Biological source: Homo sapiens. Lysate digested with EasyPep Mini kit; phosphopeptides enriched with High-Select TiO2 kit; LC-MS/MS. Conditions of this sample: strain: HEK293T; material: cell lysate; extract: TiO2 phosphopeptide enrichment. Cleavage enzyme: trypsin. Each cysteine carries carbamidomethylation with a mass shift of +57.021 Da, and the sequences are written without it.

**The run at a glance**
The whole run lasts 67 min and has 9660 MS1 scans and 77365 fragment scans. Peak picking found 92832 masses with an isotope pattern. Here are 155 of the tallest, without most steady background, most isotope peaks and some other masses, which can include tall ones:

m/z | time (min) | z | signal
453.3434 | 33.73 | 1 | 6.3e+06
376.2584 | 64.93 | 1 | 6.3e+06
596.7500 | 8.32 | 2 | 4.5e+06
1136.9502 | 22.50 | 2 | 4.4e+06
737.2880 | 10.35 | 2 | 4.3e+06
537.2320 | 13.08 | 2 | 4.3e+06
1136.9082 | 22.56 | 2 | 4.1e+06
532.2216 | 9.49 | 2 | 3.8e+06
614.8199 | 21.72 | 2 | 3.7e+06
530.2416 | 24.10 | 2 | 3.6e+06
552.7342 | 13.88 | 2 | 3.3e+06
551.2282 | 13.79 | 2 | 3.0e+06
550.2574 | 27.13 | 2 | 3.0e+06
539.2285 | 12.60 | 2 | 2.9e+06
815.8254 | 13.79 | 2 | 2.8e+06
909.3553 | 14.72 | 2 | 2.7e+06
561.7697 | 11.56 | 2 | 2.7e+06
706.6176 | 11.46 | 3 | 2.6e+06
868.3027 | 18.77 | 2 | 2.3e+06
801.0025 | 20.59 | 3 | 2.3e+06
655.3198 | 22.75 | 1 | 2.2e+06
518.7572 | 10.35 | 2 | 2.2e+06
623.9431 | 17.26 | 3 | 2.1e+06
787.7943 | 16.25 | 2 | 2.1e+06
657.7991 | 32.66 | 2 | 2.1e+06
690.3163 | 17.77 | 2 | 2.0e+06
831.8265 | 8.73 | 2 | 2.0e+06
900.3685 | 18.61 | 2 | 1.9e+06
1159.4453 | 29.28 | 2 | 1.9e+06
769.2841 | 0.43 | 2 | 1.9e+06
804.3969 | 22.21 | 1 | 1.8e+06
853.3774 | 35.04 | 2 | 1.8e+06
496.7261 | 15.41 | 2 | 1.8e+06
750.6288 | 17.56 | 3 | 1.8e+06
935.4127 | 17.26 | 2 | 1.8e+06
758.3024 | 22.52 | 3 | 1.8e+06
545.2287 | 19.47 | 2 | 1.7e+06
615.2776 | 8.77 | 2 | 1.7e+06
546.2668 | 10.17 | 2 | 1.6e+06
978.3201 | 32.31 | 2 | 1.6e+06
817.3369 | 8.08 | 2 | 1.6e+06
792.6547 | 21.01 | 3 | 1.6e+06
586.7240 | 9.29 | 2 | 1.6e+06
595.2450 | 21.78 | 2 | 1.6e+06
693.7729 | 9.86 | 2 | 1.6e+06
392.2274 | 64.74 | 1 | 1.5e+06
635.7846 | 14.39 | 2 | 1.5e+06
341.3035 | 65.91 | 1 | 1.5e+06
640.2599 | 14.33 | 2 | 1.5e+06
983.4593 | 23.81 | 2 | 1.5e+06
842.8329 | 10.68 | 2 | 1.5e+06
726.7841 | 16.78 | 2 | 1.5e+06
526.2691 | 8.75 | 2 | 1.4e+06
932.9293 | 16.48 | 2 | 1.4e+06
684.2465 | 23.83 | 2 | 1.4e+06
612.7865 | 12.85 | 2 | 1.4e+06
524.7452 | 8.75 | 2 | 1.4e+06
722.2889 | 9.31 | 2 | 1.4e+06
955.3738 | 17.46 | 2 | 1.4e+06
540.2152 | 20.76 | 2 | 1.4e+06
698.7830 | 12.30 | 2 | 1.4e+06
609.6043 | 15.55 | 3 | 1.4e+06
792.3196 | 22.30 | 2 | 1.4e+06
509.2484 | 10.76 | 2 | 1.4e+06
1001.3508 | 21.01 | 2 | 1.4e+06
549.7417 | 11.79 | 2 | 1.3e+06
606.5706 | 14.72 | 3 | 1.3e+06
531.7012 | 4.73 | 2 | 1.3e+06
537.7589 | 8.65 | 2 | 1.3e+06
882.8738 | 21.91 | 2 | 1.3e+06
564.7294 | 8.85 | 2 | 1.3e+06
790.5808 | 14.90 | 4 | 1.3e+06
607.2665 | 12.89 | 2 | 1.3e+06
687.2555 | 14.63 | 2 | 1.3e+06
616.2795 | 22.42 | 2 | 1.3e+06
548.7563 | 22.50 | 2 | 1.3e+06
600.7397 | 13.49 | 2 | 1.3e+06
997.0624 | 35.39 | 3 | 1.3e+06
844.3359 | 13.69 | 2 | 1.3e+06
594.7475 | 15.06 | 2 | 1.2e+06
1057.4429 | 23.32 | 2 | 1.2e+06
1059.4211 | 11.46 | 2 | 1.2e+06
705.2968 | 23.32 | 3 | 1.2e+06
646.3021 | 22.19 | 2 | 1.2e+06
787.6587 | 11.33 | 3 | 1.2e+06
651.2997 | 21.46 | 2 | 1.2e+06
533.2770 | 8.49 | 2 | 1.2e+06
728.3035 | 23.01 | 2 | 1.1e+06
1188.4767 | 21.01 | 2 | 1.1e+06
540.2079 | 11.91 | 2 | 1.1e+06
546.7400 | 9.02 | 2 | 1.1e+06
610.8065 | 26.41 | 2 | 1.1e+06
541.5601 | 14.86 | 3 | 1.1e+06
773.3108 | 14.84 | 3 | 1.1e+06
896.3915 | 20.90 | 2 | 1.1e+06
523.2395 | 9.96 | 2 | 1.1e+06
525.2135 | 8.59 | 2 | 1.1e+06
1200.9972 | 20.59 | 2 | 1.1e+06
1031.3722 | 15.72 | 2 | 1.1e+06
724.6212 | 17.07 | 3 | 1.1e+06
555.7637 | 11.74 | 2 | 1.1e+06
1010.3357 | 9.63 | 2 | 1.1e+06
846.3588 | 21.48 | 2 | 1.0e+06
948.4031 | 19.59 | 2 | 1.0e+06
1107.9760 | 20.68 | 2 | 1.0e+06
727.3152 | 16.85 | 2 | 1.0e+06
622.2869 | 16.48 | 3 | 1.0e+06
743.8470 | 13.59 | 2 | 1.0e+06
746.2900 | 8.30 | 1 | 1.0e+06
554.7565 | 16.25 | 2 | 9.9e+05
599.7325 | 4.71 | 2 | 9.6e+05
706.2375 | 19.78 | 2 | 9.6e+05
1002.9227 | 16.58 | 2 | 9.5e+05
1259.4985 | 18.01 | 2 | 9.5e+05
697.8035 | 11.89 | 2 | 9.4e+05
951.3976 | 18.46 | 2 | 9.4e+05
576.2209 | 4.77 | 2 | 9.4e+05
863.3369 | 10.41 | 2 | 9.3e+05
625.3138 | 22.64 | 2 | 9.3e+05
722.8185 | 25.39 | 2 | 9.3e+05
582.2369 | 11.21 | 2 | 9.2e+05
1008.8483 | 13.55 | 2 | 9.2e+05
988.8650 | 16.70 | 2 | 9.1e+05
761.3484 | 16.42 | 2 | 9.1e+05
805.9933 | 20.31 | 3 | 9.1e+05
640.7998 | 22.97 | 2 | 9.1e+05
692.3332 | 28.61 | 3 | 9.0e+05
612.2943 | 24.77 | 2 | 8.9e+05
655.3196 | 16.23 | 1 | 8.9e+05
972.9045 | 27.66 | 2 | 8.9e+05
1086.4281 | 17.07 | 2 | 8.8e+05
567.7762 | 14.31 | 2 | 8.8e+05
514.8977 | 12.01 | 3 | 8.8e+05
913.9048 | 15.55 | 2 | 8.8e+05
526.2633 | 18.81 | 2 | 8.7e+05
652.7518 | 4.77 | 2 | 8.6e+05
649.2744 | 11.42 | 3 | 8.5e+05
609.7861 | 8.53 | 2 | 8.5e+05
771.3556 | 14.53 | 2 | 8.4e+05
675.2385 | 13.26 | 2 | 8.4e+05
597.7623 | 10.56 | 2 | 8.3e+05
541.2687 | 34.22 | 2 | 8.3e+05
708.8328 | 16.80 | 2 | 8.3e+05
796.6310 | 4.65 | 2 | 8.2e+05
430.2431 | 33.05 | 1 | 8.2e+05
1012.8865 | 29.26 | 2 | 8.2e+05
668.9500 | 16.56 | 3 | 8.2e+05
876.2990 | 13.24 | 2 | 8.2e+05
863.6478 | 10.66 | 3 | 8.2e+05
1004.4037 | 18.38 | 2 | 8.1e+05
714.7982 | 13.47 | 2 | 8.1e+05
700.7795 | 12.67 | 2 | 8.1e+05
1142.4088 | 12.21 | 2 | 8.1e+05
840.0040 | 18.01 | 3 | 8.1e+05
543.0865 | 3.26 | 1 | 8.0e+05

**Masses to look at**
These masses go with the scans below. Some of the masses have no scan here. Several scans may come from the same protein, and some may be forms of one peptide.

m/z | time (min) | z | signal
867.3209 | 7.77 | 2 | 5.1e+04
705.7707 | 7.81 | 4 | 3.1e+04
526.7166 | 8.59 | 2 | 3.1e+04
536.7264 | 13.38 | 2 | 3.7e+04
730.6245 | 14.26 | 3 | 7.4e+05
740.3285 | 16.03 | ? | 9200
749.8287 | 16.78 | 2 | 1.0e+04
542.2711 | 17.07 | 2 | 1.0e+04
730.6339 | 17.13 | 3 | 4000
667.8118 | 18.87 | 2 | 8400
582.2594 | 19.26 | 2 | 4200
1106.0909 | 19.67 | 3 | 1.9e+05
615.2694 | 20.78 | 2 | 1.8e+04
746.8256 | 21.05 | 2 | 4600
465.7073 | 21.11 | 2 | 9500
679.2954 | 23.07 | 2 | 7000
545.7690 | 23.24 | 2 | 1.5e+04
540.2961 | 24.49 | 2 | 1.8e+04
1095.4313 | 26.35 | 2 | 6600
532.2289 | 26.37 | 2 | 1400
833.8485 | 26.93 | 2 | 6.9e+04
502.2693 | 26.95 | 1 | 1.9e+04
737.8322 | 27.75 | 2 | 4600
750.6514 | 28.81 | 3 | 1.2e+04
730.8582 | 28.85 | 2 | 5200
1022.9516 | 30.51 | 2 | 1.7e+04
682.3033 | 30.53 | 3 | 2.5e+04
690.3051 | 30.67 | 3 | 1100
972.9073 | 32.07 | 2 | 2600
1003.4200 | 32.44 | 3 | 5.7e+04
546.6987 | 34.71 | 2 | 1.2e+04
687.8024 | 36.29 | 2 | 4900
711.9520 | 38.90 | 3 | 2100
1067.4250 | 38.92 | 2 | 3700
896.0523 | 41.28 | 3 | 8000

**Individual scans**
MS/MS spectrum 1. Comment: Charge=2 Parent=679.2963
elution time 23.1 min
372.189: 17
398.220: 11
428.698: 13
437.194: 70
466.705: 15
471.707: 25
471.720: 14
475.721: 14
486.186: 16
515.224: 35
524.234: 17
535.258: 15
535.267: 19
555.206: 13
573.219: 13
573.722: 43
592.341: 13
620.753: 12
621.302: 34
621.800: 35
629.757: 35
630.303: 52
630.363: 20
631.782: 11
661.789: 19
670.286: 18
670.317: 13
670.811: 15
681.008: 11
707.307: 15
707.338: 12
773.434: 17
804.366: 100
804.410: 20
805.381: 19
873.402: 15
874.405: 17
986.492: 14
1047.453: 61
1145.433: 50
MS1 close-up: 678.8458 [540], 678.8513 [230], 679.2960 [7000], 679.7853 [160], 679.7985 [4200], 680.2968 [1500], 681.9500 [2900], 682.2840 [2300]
Peak annotations: 535.267 = y4+ | 707.307 = y6+ | 804.366 = y7+ | 486.186 = y8++ | 1145.433 = y10+ | 573.219 = y10++ | 629.757 = y11++ | 873.402 = y8-H3PO4+ | 437.194 = y8-H3PO4++ | 1047.453 = y10-H3PO4+ | 524.234 = y10-H3PO4++ | 620.753 = y11-H2O++ | 630.303 = p-H3PO4++ | 670.286 = p-H2O++
Peptide call: VLSSS(ph)PGDSCLR (probable, 85%); other (outside chance, 15%)

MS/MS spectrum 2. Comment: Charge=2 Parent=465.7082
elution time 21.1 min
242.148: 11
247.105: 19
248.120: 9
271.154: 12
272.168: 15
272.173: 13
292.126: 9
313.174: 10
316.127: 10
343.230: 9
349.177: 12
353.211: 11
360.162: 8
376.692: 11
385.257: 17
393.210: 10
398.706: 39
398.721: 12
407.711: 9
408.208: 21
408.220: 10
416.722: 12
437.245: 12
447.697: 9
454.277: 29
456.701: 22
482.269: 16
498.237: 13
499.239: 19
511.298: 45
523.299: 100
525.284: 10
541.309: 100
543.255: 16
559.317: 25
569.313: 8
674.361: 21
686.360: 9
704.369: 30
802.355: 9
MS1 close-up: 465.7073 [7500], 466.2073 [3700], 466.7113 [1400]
Peak annotations: 272.173 = y2+ | 385.257 = y3+ | 802.355 = y6+ | 292.126 = b2+ | 454.277 = y4-H3PO4+ | 541.309 = y5-H3PO4+ | 271.154 = y5-H3PO4++ | 704.369 = y6-H3PO4+ | 416.722 = p-H3PO4++ | 456.701 = p-H2O++
Peptide call: QYSS(ph)LPR (probable, 95%)

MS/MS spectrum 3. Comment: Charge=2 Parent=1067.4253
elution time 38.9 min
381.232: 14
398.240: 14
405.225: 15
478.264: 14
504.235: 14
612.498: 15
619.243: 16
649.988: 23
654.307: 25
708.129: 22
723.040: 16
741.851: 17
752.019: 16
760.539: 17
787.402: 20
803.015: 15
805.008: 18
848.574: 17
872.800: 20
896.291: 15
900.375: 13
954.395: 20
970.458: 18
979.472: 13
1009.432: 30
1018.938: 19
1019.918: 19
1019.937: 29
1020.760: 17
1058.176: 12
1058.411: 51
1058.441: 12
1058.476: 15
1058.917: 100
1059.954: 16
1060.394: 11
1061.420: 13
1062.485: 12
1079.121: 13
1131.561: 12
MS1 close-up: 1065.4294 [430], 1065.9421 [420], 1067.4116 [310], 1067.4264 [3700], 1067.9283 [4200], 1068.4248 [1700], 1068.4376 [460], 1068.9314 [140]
Peak annotations: 478.264 = y4+ | 787.402 = y7+ | 954.395 = y8+ | 900.375 = b7+ | 1058.411 = p-H2O++ | 1058.917 = p-NH3++
Peptide call: EECPRPMS(ph)IS(ph)PPDFSPK (probable, 90%)

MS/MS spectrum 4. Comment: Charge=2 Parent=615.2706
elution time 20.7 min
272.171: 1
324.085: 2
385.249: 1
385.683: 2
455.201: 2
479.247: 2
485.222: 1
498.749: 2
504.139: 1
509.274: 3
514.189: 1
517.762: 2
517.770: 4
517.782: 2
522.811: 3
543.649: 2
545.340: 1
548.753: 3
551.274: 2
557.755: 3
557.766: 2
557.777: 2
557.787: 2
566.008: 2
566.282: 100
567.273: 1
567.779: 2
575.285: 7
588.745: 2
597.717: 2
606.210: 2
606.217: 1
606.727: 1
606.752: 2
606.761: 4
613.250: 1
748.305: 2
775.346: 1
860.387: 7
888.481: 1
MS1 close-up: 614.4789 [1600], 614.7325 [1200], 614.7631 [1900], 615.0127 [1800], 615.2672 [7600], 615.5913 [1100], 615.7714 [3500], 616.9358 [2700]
Peak annotations: 272.171 = y2+ | 385.249 = y3+ | 557.755 = y8++ | 548.753 = y8-H2O++ | 860.387 = b7-H3PO4+ | 566.282 = p-H3PO4++ | 606.752 = p-NH3++
Peptide call: DENYRS(ph)LPR (probable, 85%); other (outside chance, 15%)

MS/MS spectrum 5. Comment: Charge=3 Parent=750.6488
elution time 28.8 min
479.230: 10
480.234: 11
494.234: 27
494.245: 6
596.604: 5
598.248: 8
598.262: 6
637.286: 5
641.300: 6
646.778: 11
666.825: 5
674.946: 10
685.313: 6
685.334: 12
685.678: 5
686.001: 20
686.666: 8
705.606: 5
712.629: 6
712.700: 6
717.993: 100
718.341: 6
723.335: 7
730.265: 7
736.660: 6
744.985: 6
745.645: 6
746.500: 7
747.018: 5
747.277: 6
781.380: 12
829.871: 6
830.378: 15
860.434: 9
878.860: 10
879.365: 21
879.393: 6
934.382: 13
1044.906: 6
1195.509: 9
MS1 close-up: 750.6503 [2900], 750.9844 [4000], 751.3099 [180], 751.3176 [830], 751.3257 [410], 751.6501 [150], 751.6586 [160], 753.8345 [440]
Peak annotations: 723.335 = y6+ | 479.230 = y8++ | 1195.509 = y10+ | 598.248 = y10++ | 646.778 = y11++ | 878.860 = y15++ | 494.234 = b4+ | 641.300 = y12-H3PO4++ | 829.871 = y15-H3PO4++ | 934.382 = y16-NH3++ | 860.434 = b8-H3PO4+ | 598.262 = b11-H3PO4++ | 717.993 = p-H3PO4+++ | 744.985 = p-NH3+++ | 879.365 = y15++ isotope
Peptide call: DLHQPS(ph)LSPAS(ph)PHSQGFER (uncertain, 45%); DLHQPSLS(ph)PAS(ph)PHSQGFER (uncertain, 45%); other (outside chance, 10%)
The fragments leave the site open.

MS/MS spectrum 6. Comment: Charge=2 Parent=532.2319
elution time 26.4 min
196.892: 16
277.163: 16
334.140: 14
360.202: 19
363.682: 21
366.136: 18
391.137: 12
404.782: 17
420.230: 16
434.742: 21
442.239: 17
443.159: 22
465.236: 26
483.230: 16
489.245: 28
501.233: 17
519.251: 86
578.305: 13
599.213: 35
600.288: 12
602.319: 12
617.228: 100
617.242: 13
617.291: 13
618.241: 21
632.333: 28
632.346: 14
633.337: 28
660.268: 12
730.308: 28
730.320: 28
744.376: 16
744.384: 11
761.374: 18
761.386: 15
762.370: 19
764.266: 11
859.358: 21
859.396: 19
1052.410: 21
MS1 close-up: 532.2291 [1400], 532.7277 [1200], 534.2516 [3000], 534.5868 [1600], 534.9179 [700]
Peak annotations: 443.159 = y3+ | 617.228 = y5+ | 730.308 = y6+ | 859.358 = y7+ | 334.140 = b3+ | 519.251 = y5-H3PO4+ | 599.213 = y5-H2O+ | 632.333 = y6-H3PO4+ | 761.374 = y7-H3PO4+ | 483.230 = p-H3PO4++
Peptide call: GFELSSS(ph)TR (uncertain, 55%); GFELSSST(ph)R (outside chance, 15%); GFELSS(ph)STR (outside chance, 10%); GFELS(ph)SSTR (outside chance, 5%)
The fragments leave the site open.

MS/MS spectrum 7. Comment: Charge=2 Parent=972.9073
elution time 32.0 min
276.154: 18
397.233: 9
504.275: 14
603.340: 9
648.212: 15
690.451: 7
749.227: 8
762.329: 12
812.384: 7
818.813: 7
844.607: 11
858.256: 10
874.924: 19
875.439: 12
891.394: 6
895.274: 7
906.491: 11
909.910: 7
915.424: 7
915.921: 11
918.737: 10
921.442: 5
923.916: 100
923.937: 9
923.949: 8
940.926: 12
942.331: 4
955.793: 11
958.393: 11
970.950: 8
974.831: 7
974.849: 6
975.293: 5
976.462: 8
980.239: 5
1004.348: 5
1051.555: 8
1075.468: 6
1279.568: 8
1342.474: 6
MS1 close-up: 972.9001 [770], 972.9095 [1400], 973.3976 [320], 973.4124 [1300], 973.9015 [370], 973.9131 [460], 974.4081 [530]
Peak annotations: 276.154 = y2+ | 504.275 = y4+ | 603.340 = y5+ | 1342.474 = b12+ | 891.394 = b9-H3PO4+ | 923.916 = p-H3PO4++
Peptide call: RGSISSM(ox)SS(ph)VS(ph)SVLDEK (outside chance, 5%); RGSISS(ph)M(ox)SSVS(ph)SVLDEK (outside chance, 5%); RGSISSM(ox)S(ph)SVS(ph)SVLDEK (outside chance, 5%); RGSIS(ph)SM(ox)SSVS(ph)SVLDEK (outside chance, 5%); other (favoured, 80%)
The fragments leave the site open.

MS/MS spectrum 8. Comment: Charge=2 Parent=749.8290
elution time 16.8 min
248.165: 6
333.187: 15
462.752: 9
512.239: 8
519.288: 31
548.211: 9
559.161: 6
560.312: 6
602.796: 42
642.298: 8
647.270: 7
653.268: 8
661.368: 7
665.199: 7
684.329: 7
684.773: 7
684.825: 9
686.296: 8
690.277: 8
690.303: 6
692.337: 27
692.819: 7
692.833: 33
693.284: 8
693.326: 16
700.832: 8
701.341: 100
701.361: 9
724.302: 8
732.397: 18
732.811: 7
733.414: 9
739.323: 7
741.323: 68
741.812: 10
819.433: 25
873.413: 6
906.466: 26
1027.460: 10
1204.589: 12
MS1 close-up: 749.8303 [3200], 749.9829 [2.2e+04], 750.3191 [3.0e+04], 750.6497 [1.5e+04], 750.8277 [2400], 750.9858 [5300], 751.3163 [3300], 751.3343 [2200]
Peak annotations: 248.165 = y2+ | 693.284 = y12++ | 684.773 = y12-NH3++ | 512.239 = b5-H3PO4+ | 700.832 = p-H3PO4++ | 741.323 = p-NH3++
Peptide call: LNQSS(ph)PDNVTDTK (uncertain, 55%); LNQS(ph)SPDNVTDTK (outside chance, 30%); other (outside chance, 15%)
The fragments leave the site open.

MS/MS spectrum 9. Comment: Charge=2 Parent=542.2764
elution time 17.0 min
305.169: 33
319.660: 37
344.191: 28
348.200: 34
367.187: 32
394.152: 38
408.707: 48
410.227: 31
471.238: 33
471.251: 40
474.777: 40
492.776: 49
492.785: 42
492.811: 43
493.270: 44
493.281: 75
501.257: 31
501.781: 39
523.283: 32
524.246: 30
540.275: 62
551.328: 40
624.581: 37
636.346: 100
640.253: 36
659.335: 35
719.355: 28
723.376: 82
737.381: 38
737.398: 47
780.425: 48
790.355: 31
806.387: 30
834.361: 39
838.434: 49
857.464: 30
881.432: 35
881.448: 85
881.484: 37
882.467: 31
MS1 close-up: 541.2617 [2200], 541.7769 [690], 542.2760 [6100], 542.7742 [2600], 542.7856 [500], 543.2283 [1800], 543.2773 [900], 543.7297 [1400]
Peak annotations: 636.346 = y5+ | 723.376 = y6+ | 881.448 = y8+
Peptide call: TTTGSYIANR (probable, 90%)

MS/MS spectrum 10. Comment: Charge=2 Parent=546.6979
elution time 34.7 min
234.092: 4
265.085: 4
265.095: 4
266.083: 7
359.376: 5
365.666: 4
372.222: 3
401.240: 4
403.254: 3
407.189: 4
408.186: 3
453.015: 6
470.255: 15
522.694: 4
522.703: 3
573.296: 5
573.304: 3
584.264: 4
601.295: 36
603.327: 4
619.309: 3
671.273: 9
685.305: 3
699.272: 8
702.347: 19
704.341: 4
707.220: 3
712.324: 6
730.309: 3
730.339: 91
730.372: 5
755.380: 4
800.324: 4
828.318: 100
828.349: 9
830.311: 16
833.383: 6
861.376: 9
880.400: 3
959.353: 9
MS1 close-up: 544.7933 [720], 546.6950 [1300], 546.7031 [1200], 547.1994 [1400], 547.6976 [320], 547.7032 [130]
Peak annotations: 265.085 = y2+ | 699.272 = b5+ | 828.318 = b6+ | 959.353 = b7+ | 470.255 = b4-H3PO4+ | 601.295 = b5-H3PO4+ | 730.339 = b6-H3PO4+ | 861.376 = b7-H3PO4+ | 671.273 = a5+ | 800.324 = a6+
Peptide call: RLMS(ph)MEMD (secure, 99%)

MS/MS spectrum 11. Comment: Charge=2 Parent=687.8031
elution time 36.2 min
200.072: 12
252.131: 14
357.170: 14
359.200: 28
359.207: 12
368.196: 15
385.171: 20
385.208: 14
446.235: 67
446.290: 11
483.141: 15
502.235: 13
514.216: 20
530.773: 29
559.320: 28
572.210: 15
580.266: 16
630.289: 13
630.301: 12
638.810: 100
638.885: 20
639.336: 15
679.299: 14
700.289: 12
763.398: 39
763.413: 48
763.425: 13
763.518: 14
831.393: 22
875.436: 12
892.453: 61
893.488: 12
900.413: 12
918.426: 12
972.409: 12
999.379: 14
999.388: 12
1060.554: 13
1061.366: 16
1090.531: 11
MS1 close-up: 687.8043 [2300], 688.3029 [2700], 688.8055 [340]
Peak annotations: 359.200 = y3+ | 446.235 = y4+ | 559.320 = y5+ | 763.413 = y7+ | 892.453 = y8+ | 483.141 = b4+ | 875.436 = y8-NH3+ | 1060.554 = y10-H3PO4+ | 530.773 = y10-H3PO4++ | 385.171 = b4-H3PO4+ | 514.216 = b5-H3PO4+ | 831.393 = b8-H3PO4+ | 918.426 = b9-H3PO4+ | 638.810 = p-H3PO4++ | 385.208 = internal-LSPS
Peptide call: SES(ph)VEGFLSPSR (probable, 85%); S(ph)ESVEGFLSPSR (outside chance, 15%)
The fragments leave the site open.

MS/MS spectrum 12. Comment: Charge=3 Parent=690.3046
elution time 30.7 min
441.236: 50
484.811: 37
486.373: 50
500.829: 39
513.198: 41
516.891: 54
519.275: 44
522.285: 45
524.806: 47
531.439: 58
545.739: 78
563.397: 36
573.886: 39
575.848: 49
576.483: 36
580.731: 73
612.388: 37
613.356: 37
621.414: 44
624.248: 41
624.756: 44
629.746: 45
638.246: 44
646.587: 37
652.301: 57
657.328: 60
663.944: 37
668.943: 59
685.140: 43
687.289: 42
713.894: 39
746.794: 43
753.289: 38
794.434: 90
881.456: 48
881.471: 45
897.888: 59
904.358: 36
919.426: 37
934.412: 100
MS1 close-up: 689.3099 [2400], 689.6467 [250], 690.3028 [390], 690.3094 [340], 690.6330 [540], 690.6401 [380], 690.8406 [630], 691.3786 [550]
Peak annotations: 794.434 = y6+ | 881.471 = y7+ | 441.236 = y7++ | 513.198 = b9++ | 638.246 = b11++ | 613.356 = y5-H2O+ | 545.739 = b10-H3PO4++
Peptide call: TTKT(ph)PEDGDYSYEIIEK (outside chance, 25%); TTKTPEDGDY(ph)SYEIIEK (outside chance, 20%); T(ph)TKTPEDGDYSYEIIEK (outside chance, 10%); other (uncertain, 45%)
The fragments leave the site open.

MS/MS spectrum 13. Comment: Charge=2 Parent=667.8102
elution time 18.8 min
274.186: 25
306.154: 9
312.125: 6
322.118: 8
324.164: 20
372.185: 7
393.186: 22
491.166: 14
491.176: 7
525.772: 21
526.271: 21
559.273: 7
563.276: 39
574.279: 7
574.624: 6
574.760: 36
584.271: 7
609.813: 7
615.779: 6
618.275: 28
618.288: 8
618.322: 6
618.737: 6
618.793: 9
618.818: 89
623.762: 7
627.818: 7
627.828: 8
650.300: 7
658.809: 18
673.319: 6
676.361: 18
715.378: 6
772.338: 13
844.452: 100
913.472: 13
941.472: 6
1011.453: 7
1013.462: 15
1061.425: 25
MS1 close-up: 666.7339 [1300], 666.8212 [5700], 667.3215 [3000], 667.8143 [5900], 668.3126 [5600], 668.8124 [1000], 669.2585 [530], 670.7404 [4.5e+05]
Peak annotations: 274.186 = y2+ | 563.276 = y5+ | 676.361 = y6+ | 844.452 = y8+ | 1011.453 = y9+ | 574.760 = y10++ | 618.275 = y11++ | 324.164 = b3+ | 491.166 = b4+ | 772.338 = b7+ | 1061.425 = b10+ | 372.185 = y3-NH3+ | 913.472 = y9-H3PO4+ | 525.772 = y10-H3PO4++ | 306.154 = b3-H2O+ | 393.186 = b4-H3PO4+ | 618.818 = p-H3PO4++ | 658.809 = p-H2O++ | 526.271 = y10-H3PO4++ isotope
Peptide call: VSHS(ph)PALSSDVR (secure, 99%)

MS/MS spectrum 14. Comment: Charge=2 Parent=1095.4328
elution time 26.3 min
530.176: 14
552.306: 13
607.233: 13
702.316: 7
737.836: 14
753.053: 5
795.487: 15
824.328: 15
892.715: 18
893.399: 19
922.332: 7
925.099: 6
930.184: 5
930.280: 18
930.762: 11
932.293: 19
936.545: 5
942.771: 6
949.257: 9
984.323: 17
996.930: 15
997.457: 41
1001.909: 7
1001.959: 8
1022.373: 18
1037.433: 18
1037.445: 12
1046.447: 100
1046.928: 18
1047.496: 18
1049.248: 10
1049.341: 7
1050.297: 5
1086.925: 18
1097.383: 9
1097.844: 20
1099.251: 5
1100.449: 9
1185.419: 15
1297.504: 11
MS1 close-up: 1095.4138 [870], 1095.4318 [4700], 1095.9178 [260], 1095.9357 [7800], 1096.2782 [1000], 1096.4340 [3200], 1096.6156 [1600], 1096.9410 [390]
Peak annotations: 552.306 = y4+ | 702.316 = b6+ | 984.323 = b8+ | 1297.504 = b11+ | 1022.373 = b17++ | 1046.447 = p-H3PO4++ | 1086.925 = p-NH3++
Peptide call: KDNQESS(ph)DAELSSS(ph)EYIK (outside chance, 30%); KDNQESS(ph)DAELSS(ph)SEYIK (outside chance, 20%); KDNQESS(ph)DAELS(ph)SSEYIK (outside chance, 15%); KDNQES(ph)SDAELSSS(ph)EYIK (outside chance, 10%); other (outside chance, 25%)
The fragments leave the site open.

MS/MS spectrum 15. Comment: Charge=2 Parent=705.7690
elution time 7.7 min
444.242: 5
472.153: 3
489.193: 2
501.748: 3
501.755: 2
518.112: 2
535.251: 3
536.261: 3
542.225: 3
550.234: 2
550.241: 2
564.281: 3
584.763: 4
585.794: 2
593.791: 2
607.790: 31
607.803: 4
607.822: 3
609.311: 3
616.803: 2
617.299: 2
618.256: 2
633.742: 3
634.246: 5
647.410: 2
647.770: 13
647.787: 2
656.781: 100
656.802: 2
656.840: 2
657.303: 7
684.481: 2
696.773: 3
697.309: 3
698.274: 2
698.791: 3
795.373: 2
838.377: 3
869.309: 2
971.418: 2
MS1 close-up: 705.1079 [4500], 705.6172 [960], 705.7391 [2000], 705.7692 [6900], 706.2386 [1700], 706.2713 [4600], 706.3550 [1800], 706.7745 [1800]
Peak annotations: 542.225 = y4+ | 971.418 = y8+ | 550.241 = y9++ | 633.742 = y10++ | 869.309 = b8+ | 444.242 = y4-H3PO4+ | 656.781 = p-H3PO4++
Peptide call: SGS(ph)QGRTDS(ph)VEK (favoured, 80%); S(ph)GSQGRTDS(ph)VEK (outside chance, 10%)
The fragments leave the site open.

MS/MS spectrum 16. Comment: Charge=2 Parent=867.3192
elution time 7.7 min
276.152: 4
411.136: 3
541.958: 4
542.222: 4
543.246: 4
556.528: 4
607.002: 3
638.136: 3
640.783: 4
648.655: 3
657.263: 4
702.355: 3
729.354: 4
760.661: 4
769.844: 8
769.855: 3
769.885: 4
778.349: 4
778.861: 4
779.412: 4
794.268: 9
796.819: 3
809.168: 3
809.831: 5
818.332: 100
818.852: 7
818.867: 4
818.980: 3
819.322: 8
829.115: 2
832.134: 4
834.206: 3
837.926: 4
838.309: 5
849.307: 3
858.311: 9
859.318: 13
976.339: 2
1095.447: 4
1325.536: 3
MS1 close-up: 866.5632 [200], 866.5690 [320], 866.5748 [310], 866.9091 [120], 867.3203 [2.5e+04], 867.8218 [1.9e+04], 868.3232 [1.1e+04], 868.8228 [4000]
Peak annotations: 276.152 = y2+ | 542.222 = y4+ | 411.136 = b3+ | 976.339 = b8+ | 794.268 = b13++ | 818.332 = p-H3PO4++ | 858.311 = p-H2O++
Peptide call: S(ph)RSGS(ph)QGRTDS(ph)VEK (outside chance, 20%); SRS(ph)GS(ph)QGRTDS(ph)VEK (outside chance, 15%); S(ph)RS(ph)GSQGRTDS(ph)VEK (outside chance, 10%); other (uncertain, 55%)
The fragments leave the site open.

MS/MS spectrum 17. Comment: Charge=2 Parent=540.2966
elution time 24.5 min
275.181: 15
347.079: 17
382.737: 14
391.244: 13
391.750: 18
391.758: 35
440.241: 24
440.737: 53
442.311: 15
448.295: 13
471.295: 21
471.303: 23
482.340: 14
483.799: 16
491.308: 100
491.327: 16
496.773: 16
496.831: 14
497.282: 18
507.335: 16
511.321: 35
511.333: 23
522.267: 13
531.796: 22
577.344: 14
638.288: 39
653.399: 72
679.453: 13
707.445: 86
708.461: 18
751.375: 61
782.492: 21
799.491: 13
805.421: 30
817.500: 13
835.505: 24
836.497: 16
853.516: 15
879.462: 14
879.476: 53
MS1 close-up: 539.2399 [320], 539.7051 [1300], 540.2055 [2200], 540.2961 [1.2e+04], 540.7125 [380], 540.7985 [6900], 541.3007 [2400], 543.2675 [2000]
Peak annotations: 471.295 = y4+ | 638.288 = y5+ | 751.375 = y6+ | 879.476 = y7+ | 440.241 = y7++ | 496.773 = y8++ | 442.311 = b4+ | 805.421 = b7+ | 653.399 = y6-H3PO4+ | 391.244 = y7-H3PO4++ | 511.321 = b5-H3PO4+ | 707.445 = b7-H3PO4+ | 835.505 = b8-H3PO4+ | 491.308 = p-H3PO4++ | 522.267 = internal-LKLS(ph)
Peptide call: SLKLS(ph)PVQK (secure, 99%)

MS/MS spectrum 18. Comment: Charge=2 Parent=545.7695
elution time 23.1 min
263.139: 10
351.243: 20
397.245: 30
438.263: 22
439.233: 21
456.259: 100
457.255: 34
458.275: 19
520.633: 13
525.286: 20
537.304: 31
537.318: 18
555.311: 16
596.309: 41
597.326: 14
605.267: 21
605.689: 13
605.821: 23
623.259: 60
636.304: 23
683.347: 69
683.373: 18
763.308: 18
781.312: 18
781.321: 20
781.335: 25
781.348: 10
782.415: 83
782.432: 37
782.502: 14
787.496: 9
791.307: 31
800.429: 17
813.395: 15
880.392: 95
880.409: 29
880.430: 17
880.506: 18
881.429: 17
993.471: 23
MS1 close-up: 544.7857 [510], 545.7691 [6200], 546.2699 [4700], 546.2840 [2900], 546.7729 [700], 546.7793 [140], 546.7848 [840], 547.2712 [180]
Peak annotations: 456.259 = y4+ | 623.259 = y5+ | 781.321 = y7+ | 880.392 = y8+ | 993.471 = y9+ | 397.245 = b4+ | 439.233 = y4-NH3+ | 525.286 = y5-H3PO4+ | 263.139 = y5-H3PO4++ | 596.309 = y6-H3PO4+ | 683.347 = y7-H3PO4+ | 763.308 = y7-H2O+ | 782.415 = y8-H3PO4+ | 537.304 = b6-H3PO4+
Peptide call: PIVSAS(ph)PPSR (probable, 95%)

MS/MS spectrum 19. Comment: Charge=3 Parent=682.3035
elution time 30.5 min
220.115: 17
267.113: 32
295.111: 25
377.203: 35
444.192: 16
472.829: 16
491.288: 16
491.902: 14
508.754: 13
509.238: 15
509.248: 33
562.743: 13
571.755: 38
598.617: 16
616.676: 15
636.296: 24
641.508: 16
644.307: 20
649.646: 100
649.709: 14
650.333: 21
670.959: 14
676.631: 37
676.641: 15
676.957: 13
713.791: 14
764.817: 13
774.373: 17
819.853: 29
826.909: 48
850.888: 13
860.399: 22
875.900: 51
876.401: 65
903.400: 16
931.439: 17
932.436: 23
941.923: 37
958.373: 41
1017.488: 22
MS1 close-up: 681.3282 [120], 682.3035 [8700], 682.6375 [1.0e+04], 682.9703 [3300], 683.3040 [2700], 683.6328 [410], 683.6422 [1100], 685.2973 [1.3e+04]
Peak annotations: 377.203 = y3+ | 958.373 = y8+ | 571.755 = y10++ | 875.900 = y15++ | 295.111 = b2+ | 509.238 = b4+ | 774.373 = b6+ | 903.400 = b7+ | 508.754 = b8++ | 713.791 = b12++ | 860.399 = y8-H3PO4+ | 931.439 = y9-H3PO4+ | 562.743 = y10-H2O++ | 826.909 = y15-H3PO4++ | 636.296 = b11-H3PO4++ | 267.113 = a2+ | 649.646 = p-H3PO4+++ | 676.631 = p-NH3+++ | 876.401 = y15++ isotope
Peptide call: YMLTHQELAS(ph)DGEIETK (probable, 95%)

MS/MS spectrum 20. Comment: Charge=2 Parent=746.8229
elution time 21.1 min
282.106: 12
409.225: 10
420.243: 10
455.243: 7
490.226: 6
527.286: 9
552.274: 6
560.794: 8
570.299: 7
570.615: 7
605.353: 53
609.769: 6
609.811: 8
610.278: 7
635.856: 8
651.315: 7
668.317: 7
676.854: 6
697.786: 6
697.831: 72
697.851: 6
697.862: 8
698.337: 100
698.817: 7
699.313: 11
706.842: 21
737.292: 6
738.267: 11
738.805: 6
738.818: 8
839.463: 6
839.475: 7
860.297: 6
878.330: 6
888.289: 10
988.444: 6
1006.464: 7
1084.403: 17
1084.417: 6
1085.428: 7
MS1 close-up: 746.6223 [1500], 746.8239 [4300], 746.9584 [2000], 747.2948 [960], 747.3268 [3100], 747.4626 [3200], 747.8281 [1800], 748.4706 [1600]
Peak annotations: 409.225 = y3+ | 605.353 = y5+ | 839.463 = y7+ | 420.243 = y7++ | 1006.464 = y8+ | 609.769 = y10++ | 888.289 = b7+ | 1084.417 = b9+ | 988.444 = y8-H2O+ | 560.794 = y10-H3PO4++ | 860.297 = a7+ | 697.831 = p-H3PO4++ | 698.337 = p-H3PO4++ isotope | 1085.428 = b9+ isotope
Peptide call: (pyro)-QYPDS(ph)PHPVPHR (probable, 85%); other (outside chance, 15%)

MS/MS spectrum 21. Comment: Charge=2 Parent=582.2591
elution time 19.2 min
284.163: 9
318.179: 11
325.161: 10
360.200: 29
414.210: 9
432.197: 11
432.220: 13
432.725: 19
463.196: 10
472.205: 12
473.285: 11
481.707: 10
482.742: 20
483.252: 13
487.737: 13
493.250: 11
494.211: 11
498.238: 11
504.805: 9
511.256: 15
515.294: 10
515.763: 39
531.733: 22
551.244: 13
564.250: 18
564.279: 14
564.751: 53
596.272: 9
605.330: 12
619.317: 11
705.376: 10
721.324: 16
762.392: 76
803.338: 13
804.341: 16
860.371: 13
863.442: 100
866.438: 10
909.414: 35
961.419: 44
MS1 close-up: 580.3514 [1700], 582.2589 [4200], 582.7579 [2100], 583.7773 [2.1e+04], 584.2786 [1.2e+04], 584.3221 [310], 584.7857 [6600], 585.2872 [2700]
Peak annotations: 360.200 = y3+ | 473.285 = y4+ | 803.338 = y6+ | 860.371 = y7+ | 961.419 = y8+ | 531.733 = y9++ | 619.317 = y5-NH3+ | 705.376 = y6-H3PO4+ | 762.392 = y7-H3PO4+ | 863.442 = y8-H3PO4+ | 432.220 = y8-H3PO4++ | 472.205 = y8-H2O++ | 482.742 = y9-H3PO4++
Peptide call: TTTGS(ph)YIANR (secure, 99%)

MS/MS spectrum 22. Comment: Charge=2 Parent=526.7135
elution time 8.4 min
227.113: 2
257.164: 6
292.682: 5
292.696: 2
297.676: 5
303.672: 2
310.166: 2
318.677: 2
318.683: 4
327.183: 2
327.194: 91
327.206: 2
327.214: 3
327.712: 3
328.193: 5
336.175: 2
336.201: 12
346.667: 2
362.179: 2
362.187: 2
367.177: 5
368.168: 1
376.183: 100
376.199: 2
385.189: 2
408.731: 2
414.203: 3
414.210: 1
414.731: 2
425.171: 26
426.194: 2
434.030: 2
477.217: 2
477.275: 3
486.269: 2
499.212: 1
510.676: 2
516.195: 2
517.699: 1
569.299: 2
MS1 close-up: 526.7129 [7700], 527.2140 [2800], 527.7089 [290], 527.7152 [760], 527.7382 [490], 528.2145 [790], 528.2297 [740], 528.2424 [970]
Peak annotations: none made
Peptide call: not identified

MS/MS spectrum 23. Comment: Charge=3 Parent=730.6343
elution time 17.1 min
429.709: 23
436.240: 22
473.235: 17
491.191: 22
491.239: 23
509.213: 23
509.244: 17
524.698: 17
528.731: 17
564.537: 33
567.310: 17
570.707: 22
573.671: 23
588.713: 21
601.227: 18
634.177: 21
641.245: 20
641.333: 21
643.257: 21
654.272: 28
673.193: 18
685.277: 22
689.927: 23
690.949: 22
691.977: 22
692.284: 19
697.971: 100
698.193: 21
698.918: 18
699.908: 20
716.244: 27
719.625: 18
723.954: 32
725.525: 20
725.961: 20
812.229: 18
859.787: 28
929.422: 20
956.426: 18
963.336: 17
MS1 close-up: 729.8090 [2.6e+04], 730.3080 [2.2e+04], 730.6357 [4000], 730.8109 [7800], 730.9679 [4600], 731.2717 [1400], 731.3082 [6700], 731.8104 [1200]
Peak annotations: none made
Peptide call: no reliable match

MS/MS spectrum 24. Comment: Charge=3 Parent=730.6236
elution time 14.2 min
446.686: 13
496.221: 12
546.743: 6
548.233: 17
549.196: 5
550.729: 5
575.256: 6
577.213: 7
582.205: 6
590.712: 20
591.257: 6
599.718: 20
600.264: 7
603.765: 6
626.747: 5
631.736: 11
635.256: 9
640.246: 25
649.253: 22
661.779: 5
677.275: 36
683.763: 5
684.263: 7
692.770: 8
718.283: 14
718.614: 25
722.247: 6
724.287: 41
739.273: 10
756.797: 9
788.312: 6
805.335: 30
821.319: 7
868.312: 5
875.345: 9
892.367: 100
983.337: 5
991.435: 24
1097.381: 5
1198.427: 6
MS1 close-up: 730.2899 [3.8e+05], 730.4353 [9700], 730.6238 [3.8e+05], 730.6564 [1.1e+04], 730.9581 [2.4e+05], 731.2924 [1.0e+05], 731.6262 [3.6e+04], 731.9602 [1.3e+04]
Peak annotations: none made
Peptide call: none found

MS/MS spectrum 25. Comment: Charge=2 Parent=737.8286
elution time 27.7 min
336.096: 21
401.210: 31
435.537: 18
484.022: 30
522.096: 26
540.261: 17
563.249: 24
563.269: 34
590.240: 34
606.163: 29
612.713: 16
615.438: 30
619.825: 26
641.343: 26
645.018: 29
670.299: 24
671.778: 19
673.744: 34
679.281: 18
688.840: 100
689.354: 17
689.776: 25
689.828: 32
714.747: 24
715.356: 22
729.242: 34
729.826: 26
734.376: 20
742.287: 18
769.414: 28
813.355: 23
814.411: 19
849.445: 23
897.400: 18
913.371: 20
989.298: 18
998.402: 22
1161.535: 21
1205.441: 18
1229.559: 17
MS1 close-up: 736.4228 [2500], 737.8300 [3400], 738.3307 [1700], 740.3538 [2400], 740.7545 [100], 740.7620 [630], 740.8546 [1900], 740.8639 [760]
Peak annotations: 563.269 = y5+ | 742.287 = b6+ | 715.356 = y7-H2O+ | 1161.535 = y11-H3PO4+ | 814.411 = b8-H3PO4+ | 688.840 = p-H3PO4++
Peptide call: SKS(ph)MDLGIADETK (favoured, 70%); S(ph)KSMDLGIADETK (outside chance, 15%); other (outside chance, 15%)
The fragments leave the site open.

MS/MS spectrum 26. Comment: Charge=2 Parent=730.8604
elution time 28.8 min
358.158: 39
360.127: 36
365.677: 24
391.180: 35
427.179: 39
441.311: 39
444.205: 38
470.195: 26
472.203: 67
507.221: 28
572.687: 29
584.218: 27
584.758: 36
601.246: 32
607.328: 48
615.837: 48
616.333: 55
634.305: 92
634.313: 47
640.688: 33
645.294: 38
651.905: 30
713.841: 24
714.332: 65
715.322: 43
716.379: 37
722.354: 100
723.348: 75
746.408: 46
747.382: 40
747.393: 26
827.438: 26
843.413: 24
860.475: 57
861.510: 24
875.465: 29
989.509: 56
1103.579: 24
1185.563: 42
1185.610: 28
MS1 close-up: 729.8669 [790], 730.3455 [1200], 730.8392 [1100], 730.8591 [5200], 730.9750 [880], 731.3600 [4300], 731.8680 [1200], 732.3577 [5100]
Peak annotations: none made
Peptide call: not identified

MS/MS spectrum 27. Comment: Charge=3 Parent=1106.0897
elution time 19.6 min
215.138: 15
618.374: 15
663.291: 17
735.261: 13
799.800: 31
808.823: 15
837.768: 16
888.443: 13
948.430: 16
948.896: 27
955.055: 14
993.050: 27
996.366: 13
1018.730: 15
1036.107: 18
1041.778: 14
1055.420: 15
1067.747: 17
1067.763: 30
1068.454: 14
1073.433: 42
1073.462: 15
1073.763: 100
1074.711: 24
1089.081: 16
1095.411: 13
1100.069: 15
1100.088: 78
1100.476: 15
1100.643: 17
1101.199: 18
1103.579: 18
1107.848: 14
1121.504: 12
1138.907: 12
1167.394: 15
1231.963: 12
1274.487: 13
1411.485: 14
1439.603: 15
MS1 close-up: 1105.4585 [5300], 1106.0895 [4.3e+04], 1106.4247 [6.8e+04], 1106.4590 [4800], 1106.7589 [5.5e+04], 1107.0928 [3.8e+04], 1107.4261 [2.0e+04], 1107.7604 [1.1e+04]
Peak annotations: 1095.411 = y9+ | 799.800 = y14++ | 1073.462 = b11+ | 663.291 = b13++ | 996.366 = b19++ | 215.138 = a2+ | 1073.433 = p-H3PO4+++ | 1100.088 = p-H2O+++ | 1073.763 = p-H3PO4+++ isotope
Peptide call: ELVGDTGSQEGDHEPS(ph)GSETEEDTSSS(ph)PHR (outside chance, 10%); ELVGDTGS(ph)QEGDHEPSGSETEEDTSSS(ph)PHR (outside chance, 10%); ELVGDTGSQEGDHEPSGS(ph)ETEEDTSSS(ph)PHR (outside chance, 5%); ELVGDT(ph)GSQEGDHEPSGSETEEDTSSS(ph)PHR (outside chance, 5%); other (favoured, 70%)
The fragments leave the site open.

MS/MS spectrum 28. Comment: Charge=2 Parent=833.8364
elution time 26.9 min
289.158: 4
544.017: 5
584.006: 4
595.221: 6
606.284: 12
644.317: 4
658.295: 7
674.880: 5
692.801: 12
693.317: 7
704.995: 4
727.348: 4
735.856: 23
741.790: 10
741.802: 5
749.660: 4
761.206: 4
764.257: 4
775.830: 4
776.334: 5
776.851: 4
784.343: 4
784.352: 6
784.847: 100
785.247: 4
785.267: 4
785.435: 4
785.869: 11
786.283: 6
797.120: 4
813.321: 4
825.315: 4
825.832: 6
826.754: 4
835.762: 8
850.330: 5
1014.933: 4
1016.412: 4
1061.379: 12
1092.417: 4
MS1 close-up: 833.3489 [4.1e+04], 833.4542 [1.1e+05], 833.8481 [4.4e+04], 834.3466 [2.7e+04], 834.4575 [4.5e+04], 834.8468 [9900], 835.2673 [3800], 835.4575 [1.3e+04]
Peak annotations: 289.158 = y3+ | 606.284 = y6+ | 658.295 = y11++ | 741.790 = y12++ | 595.221 = b5+ | 1061.379 = b8+ | 692.801 = y12-H3PO4++ | 850.330 = b7-H3PO4+ | 784.847 = p-H3PO4++ | 825.315 = p-NH3++
Peptide call: SPS(ph)RSS(ph)WLSTEGGR (uncertain, 45%); SPSRS(ph)S(ph)WLSTEGGR (outside chance, 30%); SPS(ph)RS(ph)SWLSTEGGR (outside chance, 10%); other (outside chance, 15%)
The fragments leave the site open.

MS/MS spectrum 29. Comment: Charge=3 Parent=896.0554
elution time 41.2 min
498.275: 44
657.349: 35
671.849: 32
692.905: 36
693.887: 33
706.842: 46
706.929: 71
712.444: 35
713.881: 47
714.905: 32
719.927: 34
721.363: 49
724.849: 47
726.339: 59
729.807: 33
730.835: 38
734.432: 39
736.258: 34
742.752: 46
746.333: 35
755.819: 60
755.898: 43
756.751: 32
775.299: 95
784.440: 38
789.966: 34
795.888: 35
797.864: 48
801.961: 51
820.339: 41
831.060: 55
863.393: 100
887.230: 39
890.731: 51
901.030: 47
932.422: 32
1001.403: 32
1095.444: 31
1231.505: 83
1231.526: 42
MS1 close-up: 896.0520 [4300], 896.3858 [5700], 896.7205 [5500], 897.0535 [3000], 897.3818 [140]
Peak annotations: 498.275 = y4+ | 932.422 = y8+ | 755.819 = b12++ | 746.333 = y6-H2O+ | 775.299 = b7-H3PO4+ | 1001.403 = b9-H3PO4+ | 863.393 = p-H3PO4+++
Peptide call: KPS(ph)PSES(ph)PEPWKPFPAVS(ph)PEPR (uncertain, 40%); KPSPS(ph)ES(ph)PEPWKPFPAVS(ph)PEPR (outside chance, 10%); KPS(ph)PS(ph)ESPEPWKPFPAVS(ph)PEPR (outside chance, 10%); other (uncertain, 40%)
The fragments leave the site open.

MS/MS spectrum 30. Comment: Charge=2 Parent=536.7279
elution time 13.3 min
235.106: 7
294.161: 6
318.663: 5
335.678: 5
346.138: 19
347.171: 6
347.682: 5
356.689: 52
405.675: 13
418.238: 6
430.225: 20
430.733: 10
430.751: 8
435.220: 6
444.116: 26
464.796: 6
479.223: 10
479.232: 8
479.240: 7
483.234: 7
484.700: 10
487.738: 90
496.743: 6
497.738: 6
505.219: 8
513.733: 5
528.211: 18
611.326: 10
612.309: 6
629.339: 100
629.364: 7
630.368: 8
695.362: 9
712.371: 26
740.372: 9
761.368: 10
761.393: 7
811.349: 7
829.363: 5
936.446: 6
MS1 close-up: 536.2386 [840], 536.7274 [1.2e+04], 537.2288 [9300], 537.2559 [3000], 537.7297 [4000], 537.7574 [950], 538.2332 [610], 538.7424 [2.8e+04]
Peak annotations: 418.238 = y3+ | 629.339 = y5+ | 405.675 = y6++ | 479.223 = y7++ | 444.116 = b3+ | 611.326 = y5-H2O+ | 612.309 = y5-NH3+ | 712.371 = y6-H3PO4+ | 356.689 = y6-H3PO4++ | 430.225 = y7-H3PO4++ | 346.138 = b3-H3PO4+ | 235.106 = a2+ | 487.738 = p-H3PO4++ | 528.211 = p-NH3++ | 483.234 = internal-PNRD
Peptide call: DFT(ph)PNRDK (secure, 99%)

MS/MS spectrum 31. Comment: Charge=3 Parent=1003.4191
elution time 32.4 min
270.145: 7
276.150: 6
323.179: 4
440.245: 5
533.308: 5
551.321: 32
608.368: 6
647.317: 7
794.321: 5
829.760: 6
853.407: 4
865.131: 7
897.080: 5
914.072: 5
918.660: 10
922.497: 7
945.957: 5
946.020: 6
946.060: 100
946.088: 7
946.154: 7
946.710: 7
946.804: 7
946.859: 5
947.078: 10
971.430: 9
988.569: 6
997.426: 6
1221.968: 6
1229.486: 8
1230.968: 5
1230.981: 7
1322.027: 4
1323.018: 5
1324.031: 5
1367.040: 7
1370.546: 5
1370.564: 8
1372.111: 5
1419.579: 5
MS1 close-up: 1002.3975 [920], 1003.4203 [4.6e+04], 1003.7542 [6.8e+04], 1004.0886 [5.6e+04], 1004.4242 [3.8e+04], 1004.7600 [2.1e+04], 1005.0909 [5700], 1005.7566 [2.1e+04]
Peak annotations: 276.150 = y2+ | 1370.564 = y11+ | 1229.486 = y20++ | 946.060 = y24+++ | 270.145 = b3+ | 551.321 = b6+ | 1367.040 = b24++ | 533.308 = b6-H2O+ | 997.426 = p-H2O+++
Peptide call: TAPPALPTGY(ph)DSEEEEESRPMSYDEK (outside chance, 25%); TAPPALPTGYDSEEEEESRPMSY(ph)DEK (outside chance, 10%); TAPPALPTGYDSEEEEESRPMS(ph)YDEK (outside chance, 10%); TAPPALPTGYDS(ph)EEEEESRPMSYDEK (outside chance, 5%); other (uncertain, 50%)
The fragments leave the site open.

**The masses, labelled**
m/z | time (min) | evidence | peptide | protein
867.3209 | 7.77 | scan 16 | S(ph)RSGS(ph)QGRTDS(ph)VEK (only a guess) | PRPF38B, if the peptide is right
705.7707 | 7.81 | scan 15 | SGS(ph)QGRTDS(ph)VEK (site uncertain) | PRPF38B
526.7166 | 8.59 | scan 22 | no label | -
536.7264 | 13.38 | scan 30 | DFT(ph)PNRDK | RBBP6
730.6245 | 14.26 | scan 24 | no label | -
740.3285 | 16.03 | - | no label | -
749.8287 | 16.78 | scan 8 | LNQSS(ph)PDNVTDTK (site uncertain) | CAMSAP2
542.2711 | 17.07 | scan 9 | TTTGSYIANR | PSMB6
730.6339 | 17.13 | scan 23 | no label | -
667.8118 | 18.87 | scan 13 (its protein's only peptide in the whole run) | VSHS(ph)PALSSDVR | ARID2 (rests on one peptide)
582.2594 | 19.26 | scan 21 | TTTGS(ph)YIANR | PSMB6
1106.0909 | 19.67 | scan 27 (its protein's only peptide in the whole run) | ELVGDTGSQEGDHEPS(ph)GSETEEDTSSS(ph)PHR (only a guess) | SMIM13, if the peptide is right (rests on one peptide)
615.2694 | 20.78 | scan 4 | DENYRS(ph)LPR | PARD3
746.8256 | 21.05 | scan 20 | (pyro)-QYPDS(ph)PHPVPHR | RPRD2
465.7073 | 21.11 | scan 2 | QYSS(ph)LPR | PARD3
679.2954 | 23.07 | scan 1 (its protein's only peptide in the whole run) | VLSSS(ph)PGDSCLR | PUM1 (rests on one peptide)
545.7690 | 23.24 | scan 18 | PIVSAS(ph)PPSR | RBM33
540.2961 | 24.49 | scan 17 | SLKLS(ph)PVQK | RPGR (or a close relative)
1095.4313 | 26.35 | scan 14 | KDNQESS(ph)DAELSSS(ph)EYIK (only a guess) | CHAMP1, if the peptide is right
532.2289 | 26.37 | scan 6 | GFELSSS(ph)TR (site uncertain) | PIK3C2A
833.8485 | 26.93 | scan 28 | SPS(ph)RSS(ph)WLSTEGGR (site uncertain) | RAB11FIP5
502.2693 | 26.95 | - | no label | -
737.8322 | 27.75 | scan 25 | SKS(ph)MDLGIADETK (site uncertain) | PARD3
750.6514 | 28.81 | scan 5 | DLHQPS(ph)LSPAS(ph)PHSQGFER (site uncertain) | OSBPL8
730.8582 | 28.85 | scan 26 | no label | -
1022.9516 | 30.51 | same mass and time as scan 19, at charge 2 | YMLTHQELAS(ph)DGEIETK | KIF23
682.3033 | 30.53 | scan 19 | YMLTHQELAS(ph)DGEIETK | KIF23
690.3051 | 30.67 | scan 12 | TTKT(ph)PEDGDYSYEIIEK (only a guess) | MAP1B, if the peptide is right
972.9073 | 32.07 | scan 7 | RGSISSM(ox)SS(ph)VS(ph)SVLDEK (only a guess) | RBSN, if the peptide is right
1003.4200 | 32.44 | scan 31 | TAPPALPTGY(ph)DSEEEEESRPMSYDEK (only a guess) | BRD2, if the peptide is right
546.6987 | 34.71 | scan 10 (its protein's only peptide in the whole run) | RLMS(ph)MEMD | PTGFRN (rests on one peptide)
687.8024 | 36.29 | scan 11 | SES(ph)VEGFLSPSR (site uncertain) | CAMSAP2
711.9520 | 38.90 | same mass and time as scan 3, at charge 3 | EECPRPMS(ph)IS(ph)PPDFSPK | MAP1B
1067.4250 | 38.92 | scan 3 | EECPRPMS(ph)IS(ph)PPDFSPK | MAP1B
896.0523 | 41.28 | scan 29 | KPS(ph)PSES(ph)PEPWKPFPAVS(ph)PEPR (only a guess) | CHAMP1, if the peptide is right

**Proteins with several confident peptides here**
- Scans 2, 4 and 25: 3 peptides of Partitioning defective 3 homolog (PARD3, Q8TEW0). These scans cover residues 196-204, 850-862 and 1220-1226 of its 1356 residues.
- Scans 8 and 11: 2 peptides of Calmodulin-regulated spectrin-associated protein 2 (CAMSAP2, Q08AD1). These scans cover residues 595-607 and 1311-1322 of its 1489 residues.